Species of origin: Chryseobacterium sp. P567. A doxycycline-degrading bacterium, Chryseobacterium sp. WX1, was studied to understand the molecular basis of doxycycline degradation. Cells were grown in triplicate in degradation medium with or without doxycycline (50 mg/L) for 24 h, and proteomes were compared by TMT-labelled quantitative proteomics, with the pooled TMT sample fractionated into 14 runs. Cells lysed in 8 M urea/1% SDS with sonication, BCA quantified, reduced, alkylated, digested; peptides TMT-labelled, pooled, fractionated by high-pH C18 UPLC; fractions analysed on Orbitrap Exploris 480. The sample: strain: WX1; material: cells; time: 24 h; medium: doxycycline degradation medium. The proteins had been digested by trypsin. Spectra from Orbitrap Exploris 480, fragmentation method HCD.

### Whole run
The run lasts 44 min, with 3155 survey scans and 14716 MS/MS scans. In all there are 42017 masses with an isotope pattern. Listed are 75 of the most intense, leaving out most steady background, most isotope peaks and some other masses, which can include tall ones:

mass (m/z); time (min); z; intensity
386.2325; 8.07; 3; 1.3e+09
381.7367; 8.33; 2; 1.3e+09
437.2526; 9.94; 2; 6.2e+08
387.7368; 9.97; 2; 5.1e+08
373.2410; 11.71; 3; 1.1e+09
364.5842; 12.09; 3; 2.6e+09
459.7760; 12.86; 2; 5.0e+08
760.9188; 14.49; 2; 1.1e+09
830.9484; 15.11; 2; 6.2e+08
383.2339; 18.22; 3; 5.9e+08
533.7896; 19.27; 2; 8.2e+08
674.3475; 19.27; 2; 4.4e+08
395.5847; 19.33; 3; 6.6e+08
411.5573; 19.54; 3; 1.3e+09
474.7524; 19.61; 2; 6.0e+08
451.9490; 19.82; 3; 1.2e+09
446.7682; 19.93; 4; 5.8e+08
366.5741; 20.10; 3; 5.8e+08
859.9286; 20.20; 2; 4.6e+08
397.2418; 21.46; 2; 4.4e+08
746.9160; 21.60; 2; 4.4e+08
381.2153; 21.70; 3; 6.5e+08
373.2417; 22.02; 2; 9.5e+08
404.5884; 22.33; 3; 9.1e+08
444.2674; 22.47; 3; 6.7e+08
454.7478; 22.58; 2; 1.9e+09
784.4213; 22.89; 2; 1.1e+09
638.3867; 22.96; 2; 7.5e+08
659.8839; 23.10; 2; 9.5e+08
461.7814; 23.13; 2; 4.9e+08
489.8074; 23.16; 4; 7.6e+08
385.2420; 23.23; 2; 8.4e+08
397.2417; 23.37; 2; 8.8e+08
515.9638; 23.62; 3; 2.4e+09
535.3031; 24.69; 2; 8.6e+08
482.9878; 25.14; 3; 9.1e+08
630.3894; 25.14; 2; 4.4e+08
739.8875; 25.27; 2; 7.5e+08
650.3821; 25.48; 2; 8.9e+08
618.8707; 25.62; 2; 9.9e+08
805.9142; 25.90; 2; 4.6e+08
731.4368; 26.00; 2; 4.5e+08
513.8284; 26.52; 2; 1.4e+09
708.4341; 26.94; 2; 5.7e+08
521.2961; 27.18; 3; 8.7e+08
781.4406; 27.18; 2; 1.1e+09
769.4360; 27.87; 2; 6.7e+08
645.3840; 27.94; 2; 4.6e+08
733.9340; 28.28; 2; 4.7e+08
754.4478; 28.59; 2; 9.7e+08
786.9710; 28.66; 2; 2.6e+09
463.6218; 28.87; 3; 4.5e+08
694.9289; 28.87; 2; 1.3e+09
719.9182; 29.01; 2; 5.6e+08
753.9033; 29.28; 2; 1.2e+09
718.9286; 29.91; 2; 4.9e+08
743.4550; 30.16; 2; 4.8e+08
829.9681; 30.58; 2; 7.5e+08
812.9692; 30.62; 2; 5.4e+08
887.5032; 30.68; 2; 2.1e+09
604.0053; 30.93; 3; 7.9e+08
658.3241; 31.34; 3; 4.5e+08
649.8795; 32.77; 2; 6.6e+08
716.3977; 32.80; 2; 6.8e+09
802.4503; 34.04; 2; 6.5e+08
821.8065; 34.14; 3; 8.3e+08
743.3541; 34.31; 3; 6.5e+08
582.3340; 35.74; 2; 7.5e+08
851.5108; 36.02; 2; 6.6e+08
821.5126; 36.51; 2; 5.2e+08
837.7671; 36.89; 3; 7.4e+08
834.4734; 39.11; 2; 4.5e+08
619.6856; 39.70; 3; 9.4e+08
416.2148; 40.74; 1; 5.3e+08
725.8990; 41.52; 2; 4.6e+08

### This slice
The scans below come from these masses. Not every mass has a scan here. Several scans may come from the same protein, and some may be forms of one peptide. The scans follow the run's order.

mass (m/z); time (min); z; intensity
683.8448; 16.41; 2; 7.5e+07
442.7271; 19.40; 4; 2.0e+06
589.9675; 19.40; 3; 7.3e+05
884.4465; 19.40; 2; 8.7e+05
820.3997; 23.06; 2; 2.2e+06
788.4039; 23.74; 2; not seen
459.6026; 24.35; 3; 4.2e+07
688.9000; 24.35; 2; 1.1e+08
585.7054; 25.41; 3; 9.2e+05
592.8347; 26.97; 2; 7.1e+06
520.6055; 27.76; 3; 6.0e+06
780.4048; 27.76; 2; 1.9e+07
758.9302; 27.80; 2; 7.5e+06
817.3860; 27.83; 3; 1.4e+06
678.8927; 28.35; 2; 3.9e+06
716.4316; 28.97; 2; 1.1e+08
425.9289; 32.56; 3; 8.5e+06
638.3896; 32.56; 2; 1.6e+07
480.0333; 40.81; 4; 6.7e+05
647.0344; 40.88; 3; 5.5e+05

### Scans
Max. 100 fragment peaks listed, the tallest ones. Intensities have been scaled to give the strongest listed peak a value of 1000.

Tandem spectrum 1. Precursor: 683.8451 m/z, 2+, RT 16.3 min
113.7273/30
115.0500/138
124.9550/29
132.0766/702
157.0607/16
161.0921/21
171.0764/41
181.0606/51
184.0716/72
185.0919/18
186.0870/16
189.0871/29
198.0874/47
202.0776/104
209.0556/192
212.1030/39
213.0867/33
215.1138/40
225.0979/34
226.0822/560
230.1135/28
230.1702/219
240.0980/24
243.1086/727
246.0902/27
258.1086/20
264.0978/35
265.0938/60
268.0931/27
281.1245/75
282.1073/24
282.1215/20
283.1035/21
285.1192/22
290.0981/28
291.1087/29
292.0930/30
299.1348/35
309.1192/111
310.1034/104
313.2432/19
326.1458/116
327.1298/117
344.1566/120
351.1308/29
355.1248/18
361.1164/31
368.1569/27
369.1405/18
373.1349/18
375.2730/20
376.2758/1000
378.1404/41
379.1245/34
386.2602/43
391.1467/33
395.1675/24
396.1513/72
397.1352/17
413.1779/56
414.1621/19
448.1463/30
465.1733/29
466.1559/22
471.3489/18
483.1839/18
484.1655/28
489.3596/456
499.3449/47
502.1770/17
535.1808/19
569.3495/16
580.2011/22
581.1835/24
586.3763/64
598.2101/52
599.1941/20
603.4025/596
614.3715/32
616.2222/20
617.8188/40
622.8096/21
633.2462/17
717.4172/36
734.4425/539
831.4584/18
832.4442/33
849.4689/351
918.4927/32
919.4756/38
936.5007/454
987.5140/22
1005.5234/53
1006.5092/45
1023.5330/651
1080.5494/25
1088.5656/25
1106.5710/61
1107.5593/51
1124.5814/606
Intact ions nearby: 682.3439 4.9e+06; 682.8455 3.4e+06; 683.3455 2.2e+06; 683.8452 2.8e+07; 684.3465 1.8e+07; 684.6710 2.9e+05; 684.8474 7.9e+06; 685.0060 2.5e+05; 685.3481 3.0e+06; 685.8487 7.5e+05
Possible identities:
  NQTSSDMNIK[+229.1629] - firm, 99%
From: Uncharacterized protein (EU348_20175, A0A411DSN5, Chryseobacterium indologenes)
Assigned peaks: 161.0921 is internal TS-CO, 171.0764 is internal TS-H2O, 189.0871 is internal TS, 212.1030 is internal QT-H2O, 215.1138 is a2, 225.0979 is b2-H2O, 226.0822 is b2-NH3, 230.1135 is internal QT, 230.1702 is intact tag, 243.1086 is b2, 246.0902 is internal MN, 290.0981 is internal SSD, 326.1458 is b3-H2O, 327.1298 is b3-NH3, 344.1566 is b3, 361.1164 is internal DMN, 376.2758 is y1, 391.1467 is internal TSSD, 413.1779 is b4-H2O, 414.1621 is b4-NH3, 448.1463 is internal SDMN, 471.3489 is y2-H2O, 489.3596 is y2, 586.3763 is y3-NH3, 603.4025 is y3, 616.2222 is b6-NH3, 617.8188 is y9-H2O++, 633.2462 is b6, 717.4172 is y4-NH3, 734.4425 is y4, 831.4584 is y5-H2O, 832.4442 is y5-NH3, 849.4689 is y5, 918.4927 is y6-H2O, 919.4756 is y6-NH3, 936.5007 is y6, 1005.5234 is y7-H2O, 1006.5092 is y7-NH3, 1023.5330 is y7, 1106.5710 is y8-H2O, 1107.5593 is y8-NH3, 1124.5814 is y8

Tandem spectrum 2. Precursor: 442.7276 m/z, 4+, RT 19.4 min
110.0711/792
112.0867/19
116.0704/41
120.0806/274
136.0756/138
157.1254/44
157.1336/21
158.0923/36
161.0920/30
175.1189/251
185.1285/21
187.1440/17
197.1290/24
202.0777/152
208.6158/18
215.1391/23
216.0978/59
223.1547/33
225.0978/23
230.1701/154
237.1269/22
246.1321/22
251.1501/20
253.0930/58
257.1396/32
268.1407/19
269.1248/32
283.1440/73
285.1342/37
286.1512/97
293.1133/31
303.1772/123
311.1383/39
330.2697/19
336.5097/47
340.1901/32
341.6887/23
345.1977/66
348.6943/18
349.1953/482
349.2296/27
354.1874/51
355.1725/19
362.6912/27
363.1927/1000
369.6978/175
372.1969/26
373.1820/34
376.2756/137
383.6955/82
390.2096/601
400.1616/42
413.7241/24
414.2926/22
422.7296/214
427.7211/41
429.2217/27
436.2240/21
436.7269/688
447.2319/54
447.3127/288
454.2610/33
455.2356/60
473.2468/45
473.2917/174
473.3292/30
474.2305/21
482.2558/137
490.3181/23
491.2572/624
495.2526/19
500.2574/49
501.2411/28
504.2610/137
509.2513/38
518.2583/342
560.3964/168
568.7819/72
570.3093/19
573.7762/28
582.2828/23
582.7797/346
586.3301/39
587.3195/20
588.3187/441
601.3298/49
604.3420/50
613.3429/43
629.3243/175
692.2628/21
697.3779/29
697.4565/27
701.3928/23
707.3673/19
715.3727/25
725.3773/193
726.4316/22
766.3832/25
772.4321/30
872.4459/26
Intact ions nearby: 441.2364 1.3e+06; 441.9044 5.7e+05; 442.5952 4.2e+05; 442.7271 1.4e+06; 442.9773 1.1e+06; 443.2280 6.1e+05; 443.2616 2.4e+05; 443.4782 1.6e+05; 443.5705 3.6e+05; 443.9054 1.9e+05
Possible identities:
  K[+229.1629]DDHFYEITSQR - good, 90%
  [+229.1629]-KDDHFYEITSQR - speculative, 5%
From: Uncharacterized protein (EU348_21435, A0A411DTF6, Chryseobacterium indologenes)
Assigned peaks for the leading candidate: 110.0711 is Imm-H, 112.0867 is Imm-R-NH3, 120.0806 is Imm-F, 136.0756 is Imm-Y, 158.0923 is y1-NH3, 175.1189 is y1, 187.1440 is internal IT-CO, 197.1290 is internal IT-H2O, 215.1391 is internal IT, 216.0978 is internal SQ, 225.0978 is internal DH-CO, 230.1701 is intact tag, 237.1269 is y4-H2O++, 246.1321 is y4++, 253.0930 is internal DH, 257.1396 is internal HF-CO, 283.1440 is internal FY-CO, 285.1342 is internal HF, 286.1512 is y2-NH3, 293.1133 is internal YE, 303.1772 is y2, 311.1383 is internal FY, 330.2697 is a1, 354.1874 is b4-H2O++, 363.1927 is b4++, 372.1969 is y3-H2O, 373.1820 is y3-NH3, 390.2096 is y3, 400.1616 is internal DHF, 427.7211 is b5-H2O++, 436.7269 is b5++, 473.2468 is y4-H2O, 473.2917 is b2, 474.2305 is y4-NH3, 491.2572 is y4, 509.2513 is b6-H2O++, 518.2583 is b6++, 570.3093 is b3-H2O, 573.7762 is b7-H2O++, 582.2828 is y9-NH3++, 582.7797 is b7++, 586.3301 is y5-H2O, 587.3195 is y5-NH3, 588.3187 is b3, 604.3420 is y5, 697.3779 is a4, 707.3673 is b4-H2O, 715.3727 is y6-H2O, 725.3773 is b4, 872.4459 is b5

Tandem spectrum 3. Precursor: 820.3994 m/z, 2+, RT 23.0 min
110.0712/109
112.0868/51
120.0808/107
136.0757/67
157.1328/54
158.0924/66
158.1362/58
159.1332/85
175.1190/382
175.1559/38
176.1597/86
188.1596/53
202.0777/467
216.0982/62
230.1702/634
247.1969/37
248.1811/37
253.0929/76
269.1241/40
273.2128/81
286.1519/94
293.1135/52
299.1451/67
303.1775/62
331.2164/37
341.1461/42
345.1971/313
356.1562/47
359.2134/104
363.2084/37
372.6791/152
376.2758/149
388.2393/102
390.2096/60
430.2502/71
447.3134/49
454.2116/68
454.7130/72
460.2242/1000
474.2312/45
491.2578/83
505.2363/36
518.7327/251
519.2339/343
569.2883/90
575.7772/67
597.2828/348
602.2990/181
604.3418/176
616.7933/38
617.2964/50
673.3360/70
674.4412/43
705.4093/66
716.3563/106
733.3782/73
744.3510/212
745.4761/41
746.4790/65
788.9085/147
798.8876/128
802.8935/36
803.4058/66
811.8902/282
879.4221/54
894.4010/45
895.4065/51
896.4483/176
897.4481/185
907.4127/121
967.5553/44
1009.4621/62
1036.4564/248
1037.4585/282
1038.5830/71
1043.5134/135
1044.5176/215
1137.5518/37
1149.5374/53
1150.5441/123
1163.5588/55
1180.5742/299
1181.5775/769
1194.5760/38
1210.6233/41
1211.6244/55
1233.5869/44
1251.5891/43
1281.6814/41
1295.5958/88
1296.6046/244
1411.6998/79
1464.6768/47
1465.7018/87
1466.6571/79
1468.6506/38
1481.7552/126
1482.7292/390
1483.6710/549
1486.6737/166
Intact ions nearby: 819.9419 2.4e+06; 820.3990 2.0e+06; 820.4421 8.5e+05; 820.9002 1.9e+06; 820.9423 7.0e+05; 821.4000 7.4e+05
Against scan 2, this peptide measures about 128.10 Da lighter. Shared peaks include that scan's y1, y2, y3, y4 and y5. Shifted by that mass, divided by the ion's charge: scan 2's b2 to 345.1971 (b1 here), b3 to 460.2242 (b2 here), b4 to 597.2828 (b3 here), b5 to 744.3510 (b4 here), b6++ to 454.2116 (b5++ here).
Possible identities:
  [+229.1629]-DDHFYEITSQR - firm, 99%
From: Uncharacterized protein (EU348_21435, A0A411DTF6, Chryseobacterium indologenes)
Assigned peaks: 110.0712 is Imm-H, 112.0868 is Imm-R-NH3, 120.0808 is Imm-F, 136.0757 is Imm-Y, 158.0924 is y1-NH3, 175.1190 is y1, 230.1702 is intact tag, 286.1519 is y2-NH3, 303.1775 is y2, 345.1971 is b1, 390.2096 is y3, 454.2116 is b5++, 454.7130 is b5++ isotope, 460.2242 is b2, 474.2312 is y4-NH3, 491.2578 is y4, 518.7327 is b6++, 569.2883 is a3, 597.2828 is b3, 604.3418 is y5, 616.7933 is b8-H2O++, 617.2964 is b8-H2O++ isotope, 716.3563 is y6-NH3, 733.3782 is y6, 744.3510 is b4, 811.8902 is p-NH3++, 879.4221 is y7-NH3, 896.4483 is y7, 897.4481 is y7 isotope, 907.4127 is b5, 1036.4564 is b6, 1037.4585 is b6 isotope, 1043.5134 is y8, 1149.5374 is b7, 1180.5742 is y9, 1295.5958 is y10

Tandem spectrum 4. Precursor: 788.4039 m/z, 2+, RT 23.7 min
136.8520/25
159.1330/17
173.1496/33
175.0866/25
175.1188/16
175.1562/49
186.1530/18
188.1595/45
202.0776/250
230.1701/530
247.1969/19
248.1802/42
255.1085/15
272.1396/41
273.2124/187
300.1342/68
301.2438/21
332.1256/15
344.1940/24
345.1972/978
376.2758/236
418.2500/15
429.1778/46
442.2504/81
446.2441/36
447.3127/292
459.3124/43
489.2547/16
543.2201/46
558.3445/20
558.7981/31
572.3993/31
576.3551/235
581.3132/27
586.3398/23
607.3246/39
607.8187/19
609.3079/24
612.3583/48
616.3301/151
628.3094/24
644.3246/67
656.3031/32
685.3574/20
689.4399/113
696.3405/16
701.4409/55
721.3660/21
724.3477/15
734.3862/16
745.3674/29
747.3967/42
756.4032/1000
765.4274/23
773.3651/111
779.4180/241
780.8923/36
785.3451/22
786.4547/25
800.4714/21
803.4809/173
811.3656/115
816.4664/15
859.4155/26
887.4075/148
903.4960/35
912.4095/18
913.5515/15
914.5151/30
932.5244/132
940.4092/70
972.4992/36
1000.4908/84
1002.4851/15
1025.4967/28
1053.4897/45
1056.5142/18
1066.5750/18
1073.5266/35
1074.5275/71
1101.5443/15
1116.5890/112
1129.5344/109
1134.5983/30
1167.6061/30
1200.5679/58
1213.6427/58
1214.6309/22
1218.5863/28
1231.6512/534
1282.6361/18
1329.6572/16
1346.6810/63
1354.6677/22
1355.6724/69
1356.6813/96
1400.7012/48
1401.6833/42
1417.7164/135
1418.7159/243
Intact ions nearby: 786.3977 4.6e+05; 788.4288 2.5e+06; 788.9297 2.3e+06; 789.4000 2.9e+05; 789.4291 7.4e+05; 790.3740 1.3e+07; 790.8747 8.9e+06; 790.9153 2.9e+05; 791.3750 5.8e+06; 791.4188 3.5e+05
Possible identities:
  [+229.1629]-DTYSDELM[+15.9949]K[+229.1629] - firm, 99%
From: Non-homologous end joining protein Ku (ku, A0A0N0ZTY4, Chryseobacterium indologenes)
Assigned peaks: 230.1701 is intact tag, 345.1972 is b1, 376.2758 is y1, 418.2500 is a2, 446.2441 is b2, 459.3124 is y2-CH4SO, 572.3993 is y3-CH4SO, 581.3132 is a3, 609.3079 is b3, 696.3405 is b4, 701.4409 is y4-CH4SO, 756.4032 is p-CH4SO++, 811.3656 is b5, 816.4664 is y5-CH4SO, 903.4960 is y6-CH4SO, 912.4095 is a6, 940.4092 is b6, 1025.4967 is a7, 1053.4897 is b7, 1167.6061 is y8-CH4SO

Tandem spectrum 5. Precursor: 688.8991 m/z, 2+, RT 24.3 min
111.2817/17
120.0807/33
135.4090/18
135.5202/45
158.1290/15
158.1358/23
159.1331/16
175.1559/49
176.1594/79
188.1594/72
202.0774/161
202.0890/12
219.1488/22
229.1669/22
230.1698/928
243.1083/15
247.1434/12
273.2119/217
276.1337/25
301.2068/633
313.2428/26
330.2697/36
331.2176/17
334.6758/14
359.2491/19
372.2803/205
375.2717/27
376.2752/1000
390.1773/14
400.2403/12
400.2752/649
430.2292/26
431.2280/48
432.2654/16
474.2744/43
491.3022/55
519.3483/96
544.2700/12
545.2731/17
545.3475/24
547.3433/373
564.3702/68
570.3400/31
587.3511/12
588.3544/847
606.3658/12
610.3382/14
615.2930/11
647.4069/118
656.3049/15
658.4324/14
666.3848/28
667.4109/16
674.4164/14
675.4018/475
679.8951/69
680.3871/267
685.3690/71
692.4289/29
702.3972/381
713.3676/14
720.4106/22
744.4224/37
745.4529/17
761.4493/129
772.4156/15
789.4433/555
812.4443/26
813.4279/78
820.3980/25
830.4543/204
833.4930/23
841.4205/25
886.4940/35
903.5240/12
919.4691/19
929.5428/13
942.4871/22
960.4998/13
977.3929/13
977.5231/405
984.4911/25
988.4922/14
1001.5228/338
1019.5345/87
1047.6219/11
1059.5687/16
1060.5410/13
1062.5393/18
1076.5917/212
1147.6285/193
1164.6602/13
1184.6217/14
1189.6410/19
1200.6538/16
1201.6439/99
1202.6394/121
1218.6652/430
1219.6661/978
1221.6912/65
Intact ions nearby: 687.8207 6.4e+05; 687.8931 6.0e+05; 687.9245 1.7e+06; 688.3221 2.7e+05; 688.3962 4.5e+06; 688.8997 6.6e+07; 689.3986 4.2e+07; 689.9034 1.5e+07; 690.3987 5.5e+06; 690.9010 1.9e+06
Possible identities:
  [+229.1629]-AVFQNPDK[+229.1629] - firm, 99%
From: Efflux RND transporter periplasmic adaptor subunit (EU348_18565, A0A411DRV0, Chryseobacterium indologenes)
Assigned peaks: 120.0807 is Imm-F, 219.1488 is internal VF-CO, 230.1698 is intact tag, 243.1083 is internal QN, 247.1434 is internal VF, 273.2119 is a1, 276.1337 is internal FQ, 301.2068 is b1, 359.2491 is y1-NH3, 372.2803 is a2, 376.2752 is y1, 390.1773 is internal FQN, 400.2752 is b2, 474.2744 is y2-NH3, 491.3022 is y2, 519.3483 is a3, 547.3433 is b3, 570.3400 is y3-H2O, 588.3544 is y3, 647.4069 is a4, 675.4018 is b4, 679.8951 is p-H2O++, 680.3871 is p-NH3++, 685.3690 is y4-NH3, 702.3972 is y4, 761.4493 is a5, 772.4156 is b5-NH3, 789.4433 is b5, 812.4443 is y5-H2O, 813.4279 is y5-NH3, 830.4543 is y5, 886.4940 is b6, 960.4998 is y6-NH3, 977.5231 is y6, 984.4911 is b7-NH3, 1001.5228 is b7, 1059.5687 is y7-NH3, 1076.5917 is y7

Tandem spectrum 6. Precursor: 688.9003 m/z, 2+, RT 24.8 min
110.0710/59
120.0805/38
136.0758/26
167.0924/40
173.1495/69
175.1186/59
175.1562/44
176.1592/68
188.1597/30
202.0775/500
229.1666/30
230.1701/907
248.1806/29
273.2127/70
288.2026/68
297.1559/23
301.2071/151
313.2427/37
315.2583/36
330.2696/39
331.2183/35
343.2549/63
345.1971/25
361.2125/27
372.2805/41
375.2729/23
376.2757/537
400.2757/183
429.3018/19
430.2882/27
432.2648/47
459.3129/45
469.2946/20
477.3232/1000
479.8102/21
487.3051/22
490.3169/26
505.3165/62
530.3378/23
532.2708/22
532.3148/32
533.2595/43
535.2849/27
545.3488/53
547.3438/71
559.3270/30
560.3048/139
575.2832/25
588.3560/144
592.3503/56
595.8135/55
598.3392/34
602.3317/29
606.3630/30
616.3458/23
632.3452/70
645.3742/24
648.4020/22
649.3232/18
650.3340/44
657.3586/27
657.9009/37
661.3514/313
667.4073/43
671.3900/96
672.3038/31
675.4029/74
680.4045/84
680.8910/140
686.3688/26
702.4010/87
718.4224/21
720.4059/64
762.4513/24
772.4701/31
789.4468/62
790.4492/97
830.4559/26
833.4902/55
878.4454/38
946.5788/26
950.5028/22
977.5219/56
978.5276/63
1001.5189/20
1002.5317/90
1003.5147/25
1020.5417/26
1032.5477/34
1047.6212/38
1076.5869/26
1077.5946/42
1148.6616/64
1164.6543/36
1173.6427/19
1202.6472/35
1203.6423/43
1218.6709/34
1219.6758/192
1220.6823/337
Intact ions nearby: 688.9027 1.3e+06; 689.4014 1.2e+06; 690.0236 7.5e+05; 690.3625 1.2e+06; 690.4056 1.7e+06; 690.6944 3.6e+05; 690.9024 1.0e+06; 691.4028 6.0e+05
The same precursor as scan 5 and at about the same time. Shared peaks include that scan's b5, b7, y1, y3, y4, y5, y6 and y7.
Possible identities:
  [+229.1629]-AVFQNPDK[+229.1629] - good, 95%
From: Efflux RND transporter periplasmic adaptor subunit (EU348_18565, A0A411DRV0, Chryseobacterium indologenes)
Assigned peaks: 120.0805 is Imm-F, 230.1701 is intact tag, 273.2127 is a1, 301.2071 is b1, 372.2805 is a2, 376.2757 is y1, 400.2757 is b2, 547.3438 is b3, 588.3560 is y3, 675.4029 is b4, 702.4010 is y4, 789.4468 is b5, 830.4559 is y5, 977.5219 is y6, 978.5276 is y6 isotope, 1001.5189 is b7, 1076.5869 is y7

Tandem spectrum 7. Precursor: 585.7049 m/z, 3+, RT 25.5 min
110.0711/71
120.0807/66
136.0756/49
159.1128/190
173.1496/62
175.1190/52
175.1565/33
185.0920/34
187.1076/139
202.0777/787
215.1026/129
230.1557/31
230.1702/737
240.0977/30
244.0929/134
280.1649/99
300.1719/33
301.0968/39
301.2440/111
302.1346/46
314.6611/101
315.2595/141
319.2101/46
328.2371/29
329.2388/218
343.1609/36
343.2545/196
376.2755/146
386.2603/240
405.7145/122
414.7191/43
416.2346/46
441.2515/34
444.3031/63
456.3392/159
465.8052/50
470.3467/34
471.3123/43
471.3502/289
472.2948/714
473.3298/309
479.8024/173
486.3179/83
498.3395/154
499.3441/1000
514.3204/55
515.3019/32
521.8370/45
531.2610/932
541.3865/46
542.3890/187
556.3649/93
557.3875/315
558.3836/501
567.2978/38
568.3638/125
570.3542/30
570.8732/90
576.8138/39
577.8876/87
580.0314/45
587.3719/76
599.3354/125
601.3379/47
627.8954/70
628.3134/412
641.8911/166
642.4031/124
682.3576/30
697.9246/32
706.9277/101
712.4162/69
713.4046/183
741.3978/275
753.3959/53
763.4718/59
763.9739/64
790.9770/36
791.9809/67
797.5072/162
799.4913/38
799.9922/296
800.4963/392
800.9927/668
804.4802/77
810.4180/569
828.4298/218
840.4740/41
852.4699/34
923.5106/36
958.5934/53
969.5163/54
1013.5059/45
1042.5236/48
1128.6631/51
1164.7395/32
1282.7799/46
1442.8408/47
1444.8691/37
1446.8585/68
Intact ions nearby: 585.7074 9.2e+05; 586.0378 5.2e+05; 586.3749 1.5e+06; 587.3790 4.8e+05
Possible identities:
  [+229.1629]-IEEK[+229.1629]PLNPK[+229.1629] - firm, 99%
From: Glucose-1-phosphate thymidylyltransferase (rfbA, A0A411DR41, Chryseobacterium indologenes)
Assigned peaks: 230.1702 is intact tag, 315.2595 is a1, 343.2545 is b1, 376.2755 is y1, 444.3031 is a2, 472.2948 is b2, 473.3298 is y2, 479.8024 is b4++, 577.8876 is y6++, 580.0314 is p-NH3+++, 587.3719 is y3, 601.3379 is b3, 641.8911 is b7++, 642.4031 is y7++, 697.9246 is y8-H2O++, 706.9277 is y8++, 797.5072 is y5, 958.5934 is b4, 1282.7799 is b7

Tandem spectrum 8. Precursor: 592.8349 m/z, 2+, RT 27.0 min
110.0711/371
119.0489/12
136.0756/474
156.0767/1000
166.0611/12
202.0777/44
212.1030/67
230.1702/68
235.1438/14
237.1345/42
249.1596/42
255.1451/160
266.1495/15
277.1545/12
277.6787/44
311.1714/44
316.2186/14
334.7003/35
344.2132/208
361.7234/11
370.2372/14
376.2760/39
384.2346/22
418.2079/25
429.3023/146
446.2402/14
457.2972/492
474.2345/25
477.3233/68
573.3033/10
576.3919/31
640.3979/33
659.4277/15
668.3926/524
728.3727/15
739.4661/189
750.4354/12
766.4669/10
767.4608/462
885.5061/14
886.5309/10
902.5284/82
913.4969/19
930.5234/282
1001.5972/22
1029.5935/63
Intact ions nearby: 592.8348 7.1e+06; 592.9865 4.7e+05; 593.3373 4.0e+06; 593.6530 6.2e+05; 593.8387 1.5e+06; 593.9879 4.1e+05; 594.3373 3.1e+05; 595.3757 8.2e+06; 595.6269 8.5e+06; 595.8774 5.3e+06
Possible identities:
  [+229.1629]-NIPNVYVH - firm, 99%
From: Uncharacterized protein (EU348_21435, A0A411DTF6, Chryseobacterium indologenes)
Assigned peaks: 110.0711 is Imm-H, 136.0756 is Imm-Y, 156.0767 is y1, 212.1030 is internal PN, 230.1702 is intact tag, 237.1345 is y2-H2O, 255.1451 is y2, 311.1714 is internal PNV, 316.2186 is a1, 344.2132 is b1, 418.2079 is y3, 429.3023 is a2, 457.2972 is b2, 474.2345 is internal PNVY, 573.3033 is internal PNVYV, 640.3979 is a4, 668.3926 is b4, 728.3727 is y6, 739.4661 is a5, 750.4354 is b5-NH3, 767.4608 is b5, 902.5284 is a6, 913.4969 is b6-NH3, 930.5234 is b6, 1001.5972 is a7, 1029.5935 is b7

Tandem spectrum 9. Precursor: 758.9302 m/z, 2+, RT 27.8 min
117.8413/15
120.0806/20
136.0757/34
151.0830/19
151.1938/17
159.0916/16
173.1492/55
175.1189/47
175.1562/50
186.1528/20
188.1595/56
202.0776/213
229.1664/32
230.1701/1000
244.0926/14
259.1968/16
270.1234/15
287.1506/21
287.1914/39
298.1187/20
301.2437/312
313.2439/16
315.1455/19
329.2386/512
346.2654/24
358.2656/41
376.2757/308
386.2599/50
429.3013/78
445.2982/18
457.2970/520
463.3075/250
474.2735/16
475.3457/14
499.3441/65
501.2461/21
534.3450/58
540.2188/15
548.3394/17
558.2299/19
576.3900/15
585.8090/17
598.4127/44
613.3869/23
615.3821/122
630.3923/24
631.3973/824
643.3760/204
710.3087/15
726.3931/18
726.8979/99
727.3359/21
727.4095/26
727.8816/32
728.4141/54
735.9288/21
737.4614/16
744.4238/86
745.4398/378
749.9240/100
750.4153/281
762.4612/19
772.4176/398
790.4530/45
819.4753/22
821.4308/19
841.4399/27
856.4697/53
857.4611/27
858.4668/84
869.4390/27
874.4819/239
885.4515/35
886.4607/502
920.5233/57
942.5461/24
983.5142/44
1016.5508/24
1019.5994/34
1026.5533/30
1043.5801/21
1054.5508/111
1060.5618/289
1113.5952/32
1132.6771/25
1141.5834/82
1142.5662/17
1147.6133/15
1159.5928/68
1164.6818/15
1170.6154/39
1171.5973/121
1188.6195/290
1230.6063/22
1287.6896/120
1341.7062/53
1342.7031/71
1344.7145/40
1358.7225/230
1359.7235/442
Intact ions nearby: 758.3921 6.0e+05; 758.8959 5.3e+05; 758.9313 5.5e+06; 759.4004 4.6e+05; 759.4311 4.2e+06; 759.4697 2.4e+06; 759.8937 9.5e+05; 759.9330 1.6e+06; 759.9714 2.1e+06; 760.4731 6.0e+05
Possible identities:
  [+229.1629]-VQWENPASK[+229.1629] - firm, 99%
From: Gliding motility protein (EG352_22020, A0AAD1DY47, Chryseobacterium indologenes)
Assigned peaks: 159.0916 is Imm-W, 230.1701 is intact tag, 244.0926 is internal EN, 287.1506 is internal QW-CO, 301.2437 is a1, 315.1455 is internal QW, 329.2386 is b1, 358.2656 is y1-H2O, 376.2757 is y1, 429.3013 is a2, 445.2982 is y2-H2O, 457.2970 is b2, 463.3075 is y2, 534.3450 is y3, 558.2299 is internal QWEN, 585.8090 is y8-H2O++, 613.3869 is y4-H2O, 615.3821 is a3, 631.3973 is y4, 643.3760 is b3, 728.4141 is y5-NH3, 744.4238 is a4, 745.4398 is y5, 749.9240 is p-H2O++, 750.4153 is p-NH3++, 772.4176 is b4, 856.4697 is y6-H2O, 857.4611 is y6-NH3, 858.4668 is a5, 869.4390 is b5-NH3, 874.4819 is y6, 886.4607 is b5, 983.5142 is b6, 1026.5533 is a7, 1054.5508 is b7, 1060.5618 is y7, 1113.5952 is a8, 1141.5834 is b8, 1170.6154 is y8-H2O, 1171.5973 is y8-NH3, 1188.6195 is y8
Probable second peptide in the scan: [+229.1629]-GVLVTNETVK[+229.1629]/2 at m/z 759.47, with 386.2599 is b2, 475.3457 is y2, 499.3441 is b3, 576.3900 is y3, 598.4127 is b4, 819.4753 is y5, 920.5233 is y6, 942.5461 is b7, 1019.5994 is y7, 1132.6771 is y8

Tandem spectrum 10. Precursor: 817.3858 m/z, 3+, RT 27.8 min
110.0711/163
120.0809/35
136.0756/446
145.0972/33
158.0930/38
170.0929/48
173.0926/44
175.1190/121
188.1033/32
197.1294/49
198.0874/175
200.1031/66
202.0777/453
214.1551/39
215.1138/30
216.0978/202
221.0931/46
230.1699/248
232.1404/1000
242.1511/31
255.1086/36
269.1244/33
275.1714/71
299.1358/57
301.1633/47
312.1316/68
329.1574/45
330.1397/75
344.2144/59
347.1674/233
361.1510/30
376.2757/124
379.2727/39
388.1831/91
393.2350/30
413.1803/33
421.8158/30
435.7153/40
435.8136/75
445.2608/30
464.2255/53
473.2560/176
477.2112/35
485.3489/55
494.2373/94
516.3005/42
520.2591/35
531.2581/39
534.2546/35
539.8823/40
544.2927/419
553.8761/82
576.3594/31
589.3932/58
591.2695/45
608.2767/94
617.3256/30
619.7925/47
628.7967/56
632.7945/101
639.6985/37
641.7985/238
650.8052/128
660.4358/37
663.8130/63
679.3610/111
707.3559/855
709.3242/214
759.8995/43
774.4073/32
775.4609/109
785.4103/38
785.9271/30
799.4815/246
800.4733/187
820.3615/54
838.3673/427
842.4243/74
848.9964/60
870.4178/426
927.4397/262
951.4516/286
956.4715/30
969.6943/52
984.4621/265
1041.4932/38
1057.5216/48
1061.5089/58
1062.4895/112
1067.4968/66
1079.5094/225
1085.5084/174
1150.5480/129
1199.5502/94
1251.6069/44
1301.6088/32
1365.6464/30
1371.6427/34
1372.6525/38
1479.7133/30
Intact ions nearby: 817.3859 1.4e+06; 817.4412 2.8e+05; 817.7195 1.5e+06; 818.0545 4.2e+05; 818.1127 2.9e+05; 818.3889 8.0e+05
Possible identities:
  [+229.1629]-NEAYYGGTNTAQIETNFN[+0.9840]GR - firm, 99%
From: Gliding motility protein (EG352_22020, A0AAD1DY47, Chryseobacterium indologenes)
Assigned peaks: 120.0809 is Imm-F, 136.0756 is Imm-Y, 145.0972 is internal TA-CO, 158.0930 is y1-NH3, 173.0926 is internal TA, 175.1190 is y1, 188.1033 is internal TN-CO, 198.0874 is internal TN-H2O, 200.1031 is internal AQ, 214.1551 is internal QI-CO, 215.1138 is y2-NH3, 216.0978 is internal TN, 221.0931 is internal YG, 230.1699 is intact tag, 232.1404 is y2, 242.1511 is internal QI, 329.1574 is y3-H2O, 330.1397 is y3-NH3, 344.2144 is b1, 347.1674 is y3, 388.1831 is internal TNTA, 445.2608 is a2, 473.2560 is b2, 477.2112 is y4-NH3, 494.2373 is y4, 516.3005 is a3, 531.2581 is y9-H2O++, 544.2927 is b3, 608.2767 is y5, 679.3610 is a4, 707.3559 is b4, 709.3242 is y6, 820.3615 is y7-H2O, 838.3673 is y7, 842.4243 is a5, 870.4178 is b5, 927.4397 is b6, 951.4516 is y8, 956.4715 is a7, 984.4621 is b7, 1057.5216 is a8, 1061.5089 is y9-H2O, 1062.4895 is y9-NH3, 1067.4968 is b8-H2O, 1079.5094 is y9, 1085.5084 is b8, 1150.5480 is y10, 1199.5502 is b9, 1251.6069 is y11, 1365.6464 is y12, 1371.6427 is b11, 1372.6525 is b11 isotope

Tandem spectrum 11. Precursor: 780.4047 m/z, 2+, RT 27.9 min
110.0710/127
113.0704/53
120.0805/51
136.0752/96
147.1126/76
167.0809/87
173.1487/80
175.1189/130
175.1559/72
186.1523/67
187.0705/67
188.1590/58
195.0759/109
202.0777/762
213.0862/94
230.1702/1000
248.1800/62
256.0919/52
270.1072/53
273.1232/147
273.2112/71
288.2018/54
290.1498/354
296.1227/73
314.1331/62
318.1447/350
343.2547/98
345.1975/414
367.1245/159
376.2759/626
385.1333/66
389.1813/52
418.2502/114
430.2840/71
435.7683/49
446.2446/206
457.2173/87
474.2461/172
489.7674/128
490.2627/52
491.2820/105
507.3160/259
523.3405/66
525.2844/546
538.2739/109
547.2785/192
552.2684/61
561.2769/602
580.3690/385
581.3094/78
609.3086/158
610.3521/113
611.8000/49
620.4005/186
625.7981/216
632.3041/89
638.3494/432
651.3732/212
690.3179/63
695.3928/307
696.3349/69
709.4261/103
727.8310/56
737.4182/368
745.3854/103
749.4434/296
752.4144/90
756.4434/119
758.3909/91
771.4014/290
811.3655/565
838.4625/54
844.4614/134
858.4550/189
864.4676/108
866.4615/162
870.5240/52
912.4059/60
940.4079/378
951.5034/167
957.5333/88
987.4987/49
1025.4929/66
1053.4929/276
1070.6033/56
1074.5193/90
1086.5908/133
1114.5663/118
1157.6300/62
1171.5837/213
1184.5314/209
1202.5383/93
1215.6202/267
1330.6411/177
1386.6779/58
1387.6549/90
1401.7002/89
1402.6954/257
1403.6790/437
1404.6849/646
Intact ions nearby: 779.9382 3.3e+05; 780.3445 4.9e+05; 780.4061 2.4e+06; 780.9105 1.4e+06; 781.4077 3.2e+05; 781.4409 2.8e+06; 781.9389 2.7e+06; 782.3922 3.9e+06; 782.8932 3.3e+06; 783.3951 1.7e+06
Compared with scan 4, this peptide measures about 16.00 Da lighter. Shared peaks include that scan's b1, b2, b3, b4, b5, b6, b7 and y1.
Possible identities:
  [+229.1629]-DTYSDELMK[+229.1629] - firm, 99%
From: Non-homologous end joining protein Ku (ku, A0A0N0ZTY4, Chryseobacterium indologenes)
Assigned peaks: 136.0752 is Imm-Y, 230.1702 is intact tag, 345.1975 is b1, 376.2759 is y1, 418.2502 is a2, 446.2446 is b2, 507.3160 is y2, 581.3094 is a3, 609.3086 is b3, 620.4005 is y3, 696.3349 is b4, 749.4434 is y4, 771.4014 is p-H2O++, 811.3655 is b5, 864.4676 is y5, 940.4079 is b6, 951.5034 is y6, 1025.4929 is a7, 1053.4929 is b7, 1114.5663 is y7, 1184.5314 is b8, 1215.6202 is y8

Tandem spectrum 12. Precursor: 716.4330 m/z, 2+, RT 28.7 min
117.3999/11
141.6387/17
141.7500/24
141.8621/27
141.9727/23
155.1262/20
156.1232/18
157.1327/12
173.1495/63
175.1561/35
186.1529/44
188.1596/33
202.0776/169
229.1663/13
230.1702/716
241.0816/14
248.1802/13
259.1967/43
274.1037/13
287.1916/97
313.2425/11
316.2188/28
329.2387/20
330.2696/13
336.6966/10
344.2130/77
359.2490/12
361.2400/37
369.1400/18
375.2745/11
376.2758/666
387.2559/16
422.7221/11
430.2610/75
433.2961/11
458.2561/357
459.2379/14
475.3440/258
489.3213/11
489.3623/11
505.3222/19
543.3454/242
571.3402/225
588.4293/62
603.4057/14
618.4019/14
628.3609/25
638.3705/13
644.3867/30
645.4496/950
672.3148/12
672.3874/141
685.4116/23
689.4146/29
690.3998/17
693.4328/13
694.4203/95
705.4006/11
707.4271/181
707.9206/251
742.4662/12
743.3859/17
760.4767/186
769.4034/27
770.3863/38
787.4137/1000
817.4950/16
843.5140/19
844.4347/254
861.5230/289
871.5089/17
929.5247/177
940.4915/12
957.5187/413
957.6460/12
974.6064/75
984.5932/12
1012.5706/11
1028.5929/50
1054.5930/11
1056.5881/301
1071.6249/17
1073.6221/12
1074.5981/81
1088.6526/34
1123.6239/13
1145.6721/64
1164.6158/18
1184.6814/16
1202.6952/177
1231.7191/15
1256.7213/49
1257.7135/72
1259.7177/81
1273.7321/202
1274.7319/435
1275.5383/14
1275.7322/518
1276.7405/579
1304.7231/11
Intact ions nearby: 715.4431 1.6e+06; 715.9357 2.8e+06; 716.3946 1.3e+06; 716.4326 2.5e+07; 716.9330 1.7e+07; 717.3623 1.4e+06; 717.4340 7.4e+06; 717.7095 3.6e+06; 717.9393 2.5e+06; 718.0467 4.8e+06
Possible identities:
  [+229.1629]-GGNLTDGLVK[+229.1629] - firm, 99%
From: Phosphoribosyl-ATP pyrophosphatase (EU348_22015, A0A411DTL5, Chryseobacterium indologenes)
Assigned peaks: 230.1702 is intact tag, 259.1967 is a1, 274.1037 is internal TDG, 287.1916 is b1, 316.2188 is a2, 344.2130 is b2, 359.2490 is y1-NH3, 376.2758 is y1, 430.2610 is a3, 458.2561 is b3, 475.3440 is y2, 543.3454 is a4, 571.3402 is b4, 588.4293 is y3, 645.4496 is y4, 672.3874 is b5, 707.4271 is p-H2O++, 707.9206 is p-NH3++, 742.4662 is y5-H2O, 760.4767 is y5, 769.4034 is b6-H2O, 770.3863 is b6-NH3, 787.4137 is b6, 843.5140 is y6-H2O, 844.4347 is b7, 861.5230 is y6, 929.5247 is a8, 940.4915 is b8-NH3, 957.5187 is b8, 974.6064 is y7, 1028.5929 is a9, 1056.5881 is b9, 1071.6249 is y8-NH3, 1088.6526 is y8, 1145.6721 is y9

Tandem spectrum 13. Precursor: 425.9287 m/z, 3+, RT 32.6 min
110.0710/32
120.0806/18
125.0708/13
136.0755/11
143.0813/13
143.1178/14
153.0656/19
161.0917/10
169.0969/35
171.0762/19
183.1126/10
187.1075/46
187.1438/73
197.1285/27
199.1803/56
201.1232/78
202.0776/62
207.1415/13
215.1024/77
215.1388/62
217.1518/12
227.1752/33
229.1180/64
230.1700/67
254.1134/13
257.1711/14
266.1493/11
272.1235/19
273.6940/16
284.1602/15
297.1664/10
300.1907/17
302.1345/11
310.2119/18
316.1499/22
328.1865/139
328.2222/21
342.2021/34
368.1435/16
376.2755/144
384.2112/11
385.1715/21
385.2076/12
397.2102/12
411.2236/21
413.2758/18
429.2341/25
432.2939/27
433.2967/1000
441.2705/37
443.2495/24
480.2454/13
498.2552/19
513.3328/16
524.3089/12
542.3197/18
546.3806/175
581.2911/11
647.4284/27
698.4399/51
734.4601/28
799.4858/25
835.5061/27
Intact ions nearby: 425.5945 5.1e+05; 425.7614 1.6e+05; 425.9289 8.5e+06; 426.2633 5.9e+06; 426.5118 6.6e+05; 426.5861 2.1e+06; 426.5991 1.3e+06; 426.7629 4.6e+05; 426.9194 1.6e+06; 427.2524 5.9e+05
Possible identities:
  VDIITSTLGK[+229.1629] - firm, 99%
From: 2-amino-3-ketobutyrate coenzyme A ligase (kbl, A0A0N1KTB3, Chryseobacterium indologenes)
Assigned peaks: 187.1075 is a2, 187.1438 is internal IT-CO, 197.1285 is internal IT-H2O, 199.1803 is internal II-CO, 201.1232 is internal DI-CO, 215.1024 is b2, 215.1388 is internal IT, 217.1518 is y2++, 227.1752 is internal II, 229.1180 is internal DI, 230.1700 is intact tag, 273.6940 is y3++, 300.1907 is a3, 310.2119 is internal IIT-H2O, 328.1865 is b3, 328.2222 is internal IIT, 342.2021 is internal DII, 376.2755 is y1, 413.2758 is a4, 433.2967 is y2, 441.2705 is b4, 443.2495 is internal DIIT, 524.3089 is b5-H2O, 542.3197 is b5, 546.3806 is y3, 647.4284 is y4, 734.4601 is y5, 835.5061 is y6

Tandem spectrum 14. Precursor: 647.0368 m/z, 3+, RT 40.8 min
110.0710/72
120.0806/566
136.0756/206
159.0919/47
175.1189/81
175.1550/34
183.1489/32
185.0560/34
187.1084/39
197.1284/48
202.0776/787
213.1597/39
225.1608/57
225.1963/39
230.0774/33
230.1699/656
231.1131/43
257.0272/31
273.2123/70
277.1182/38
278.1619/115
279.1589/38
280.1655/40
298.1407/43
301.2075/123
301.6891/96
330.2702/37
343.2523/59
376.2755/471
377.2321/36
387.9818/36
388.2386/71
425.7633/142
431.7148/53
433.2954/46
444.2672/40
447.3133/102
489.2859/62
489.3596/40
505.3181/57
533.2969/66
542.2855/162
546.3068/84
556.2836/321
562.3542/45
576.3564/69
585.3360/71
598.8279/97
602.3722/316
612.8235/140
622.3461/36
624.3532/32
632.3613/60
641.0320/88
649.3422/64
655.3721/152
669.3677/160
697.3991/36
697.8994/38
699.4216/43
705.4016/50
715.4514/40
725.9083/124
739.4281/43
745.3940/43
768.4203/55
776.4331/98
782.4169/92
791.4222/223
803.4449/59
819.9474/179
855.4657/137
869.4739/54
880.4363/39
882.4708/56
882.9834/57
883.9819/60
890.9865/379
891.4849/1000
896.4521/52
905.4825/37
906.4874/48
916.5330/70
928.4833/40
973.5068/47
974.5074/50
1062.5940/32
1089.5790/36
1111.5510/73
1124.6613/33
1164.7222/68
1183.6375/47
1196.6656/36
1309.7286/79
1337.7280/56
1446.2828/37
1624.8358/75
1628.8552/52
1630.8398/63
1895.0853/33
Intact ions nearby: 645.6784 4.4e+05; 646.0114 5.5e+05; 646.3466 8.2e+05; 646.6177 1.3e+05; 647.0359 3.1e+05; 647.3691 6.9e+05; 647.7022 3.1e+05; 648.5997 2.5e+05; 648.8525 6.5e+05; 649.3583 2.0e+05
Possible identities:
  [+229.1629]-ASTGPIGFELLPEK[+229.1629] and a sodium ion in place of a proton (+21.982 Da), position not fixed by the fragments - good, 90%
From: NUDIX domain-containing protein (EU348_20830, A0A411DSX5, Chryseobacterium indologenes)
Assigned peaks: 120.0806 is Imm-F, 230.1699 is intact tag, 273.2123 is a1, 301.2075 is b1, 301.6891 is y3++, 376.2755 is y1, 388.2386 is b2, 489.2859 is b3, 505.3181 is y2, 546.3068 is b4, 602.3722 is y3, 641.0320 is p-H2O+++, 697.3991 is y10++, 697.8994 is y10++ isotope, 715.4514 is y4, 725.9083 is y11++, 776.4331 is y12++, 819.9474 is y13++, 1111.5510 is b9, 1309.7286 is a11, 1337.7280 is b11

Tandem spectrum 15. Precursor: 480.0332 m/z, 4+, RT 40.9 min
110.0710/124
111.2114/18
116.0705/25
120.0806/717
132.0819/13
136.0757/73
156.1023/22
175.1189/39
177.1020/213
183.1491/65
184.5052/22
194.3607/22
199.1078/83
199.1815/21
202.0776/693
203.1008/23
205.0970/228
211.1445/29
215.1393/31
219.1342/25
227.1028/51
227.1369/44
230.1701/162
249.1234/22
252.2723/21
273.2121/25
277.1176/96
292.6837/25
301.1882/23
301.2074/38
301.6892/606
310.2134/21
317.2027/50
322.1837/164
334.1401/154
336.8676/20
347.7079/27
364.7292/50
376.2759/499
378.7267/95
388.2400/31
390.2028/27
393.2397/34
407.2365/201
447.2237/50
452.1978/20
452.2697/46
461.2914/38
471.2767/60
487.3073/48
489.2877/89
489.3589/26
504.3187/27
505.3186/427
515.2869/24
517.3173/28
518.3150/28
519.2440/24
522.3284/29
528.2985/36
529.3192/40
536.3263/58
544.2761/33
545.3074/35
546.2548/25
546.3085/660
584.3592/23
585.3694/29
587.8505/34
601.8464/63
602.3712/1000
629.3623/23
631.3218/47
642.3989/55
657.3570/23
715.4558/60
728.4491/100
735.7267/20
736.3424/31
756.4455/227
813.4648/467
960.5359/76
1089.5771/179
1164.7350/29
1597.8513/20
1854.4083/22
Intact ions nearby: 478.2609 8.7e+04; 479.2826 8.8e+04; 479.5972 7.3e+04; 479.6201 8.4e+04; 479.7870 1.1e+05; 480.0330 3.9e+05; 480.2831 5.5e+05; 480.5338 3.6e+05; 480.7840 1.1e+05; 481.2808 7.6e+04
Compared with scan 14, the neutral mass is about 21.98 Da lighter. Shared peaks include scan 14's b2, b3, b4, y1, y2, y3, y3++ and y4. Moved by the same mass: scan 14's b9 to 1089.5771.
Possible identities:
  [+229.1629]-ASTGPIGFELLPEK[+229.1629] - firm, 99%
From: NUDIX domain-containing protein (EU348_20830, A0A411DSX5, Chryseobacterium indologenes)
Assigned peaks: 120.0806 is Imm-F, 177.1020 is internal GF-CO, 183.1491 is internal PI-CO, 199.1078 is internal PE-CO, 205.0970 is internal GF, 211.1445 is internal PI, 227.1028 is internal PE, 230.1701 is intact tag, 249.1234 is internal FE-CO, 273.2121 is a1, 277.1176 is internal FE, 292.6837 is y3-H2O++, 301.2074 is b1, 301.6892 is y3++, 334.1401 is internal GFE, 376.2759 is y1, 388.2400 is b2, 390.2028 is internal FEL, 447.2237 is internal IGFE, 461.2914 is a3, 471.2767 is b3-H2O, 487.3073 is y2-H2O, 489.2877 is b3, 505.3186 is y2, 518.3150 is a4, 528.2985 is b4-H2O, 544.2761 is internal PIGFE, 546.3085 is b4, 584.3592 is y3-H2O, 602.3712 is y3, 629.3623 is y9-NH3++, 657.3570 is internal PIGFEL, 715.4558 is y4, 728.4491 is a6, 756.4455 is b6, 813.4648 is b7, 960.5359 is b8, 1089.5771 is b9

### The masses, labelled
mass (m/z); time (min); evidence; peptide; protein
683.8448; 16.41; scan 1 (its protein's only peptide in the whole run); NQTSSDMNIK[+229.1629]; Uncharacterized protein (A0A411DSN5) (rests on one peptide)
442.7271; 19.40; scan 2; K[+229.1629]DDHFYEITSQR (site uncertain); Uncharacterized protein (A0A411DTF6)
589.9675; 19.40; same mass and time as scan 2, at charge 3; K[+229.1629]DDHFYEITSQR (site uncertain); Uncharacterized protein (A0A411DTF6)
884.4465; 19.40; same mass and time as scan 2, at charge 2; K[+229.1629]DDHFYEITSQR (site uncertain); Uncharacterized protein (A0A411DTF6)
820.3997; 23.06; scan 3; [+229.1629]-DDHFYEITSQR; Uncharacterized protein (A0A411DTF6)
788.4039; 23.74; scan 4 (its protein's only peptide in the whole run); [+229.1629]-DTYSDELM[+15.9949]K[+229.1629]; Non-homologous end joining protein Ku (A0A0N0ZTY4) (rests on one peptide)
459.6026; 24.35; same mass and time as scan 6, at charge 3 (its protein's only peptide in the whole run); [+229.1629]-AVFQNPDK[+229.1629]; Efflux RND transporter periplasmic adaptor subunit (A0A411DRV0) (rests on one peptide)
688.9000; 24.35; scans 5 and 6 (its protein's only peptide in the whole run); [+229.1629]-AVFQNPDK[+229.1629]; Efflux RND transporter periplasmic adaptor subunit (A0A411DRV0) (rests on one peptide)
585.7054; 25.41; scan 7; [+229.1629]-IEEK[+229.1629]PLNPK[+229.1629]; rfbA
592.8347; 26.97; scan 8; [+229.1629]-NIPNVYVH; Uncharacterized protein (A0A411DTF6)
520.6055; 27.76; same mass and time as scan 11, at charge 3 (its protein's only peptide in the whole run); [+229.1629]-DTYSDELMK[+229.1629]; Non-homologous end joining protein Ku (A0A0N0ZTY4) (rests on one peptide)
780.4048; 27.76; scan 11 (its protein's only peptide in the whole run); [+229.1629]-DTYSDELMK[+229.1629]; Non-homologous end joining protein Ku (A0A0N0ZTY4) (rests on one peptide)
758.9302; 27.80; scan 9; [+229.1629]-VQWENPASK[+229.1629]; Gliding motility protein (A0AAD1DY47)
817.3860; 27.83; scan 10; [+229.1629]-NEAYYGGTNTAQIETNFN[+0.9840]GR; Gliding motility protein (A0AAD1DY47)
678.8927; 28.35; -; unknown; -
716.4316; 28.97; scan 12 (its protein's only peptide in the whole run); [+229.1629]-GGNLTDGLVK[+229.1629]; Phosphoribosyl-ATP pyrophosphatase (A0A411DTL5) (rests on one peptide)
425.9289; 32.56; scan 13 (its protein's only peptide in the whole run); VDIITSTLGK[+229.1629]; kbl (rests on one peptide)
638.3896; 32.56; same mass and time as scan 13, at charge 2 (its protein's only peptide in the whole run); VDIITSTLGK[+229.1629]; kbl (rests on one peptide)
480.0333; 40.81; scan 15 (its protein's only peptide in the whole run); [+229.1629]-ASTGPIGFELLPEK[+229.1629]; NUDIX domain-containing protein (A0A411DSX5) (rests on one peptide)
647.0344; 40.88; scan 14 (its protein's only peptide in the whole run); [+229.1629]-ASTGPIGFELLPEK[+229.1629] and a sodium ion in place of a proton (+21.982 Da), position not fixed by the fragments; NUDIX domain-containing protein (A0A411DSX5) (rests on one peptide)

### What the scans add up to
- Scans 2, 3 and 8: 3 peptides of Uncharacterized protein (EU348_21435, A0A411DTF6, Chryseobacterium indologenes). These scans cover residues 57-64 and 105-116 of its 161 residues.
- Scans 9 and 10: 2 peptides of Gliding motility protein (EG352_22020, A0AAD1DY47, Chryseobacterium indologenes). These scans cover residues 236-255 and 1173-1181 of its 1196 residues.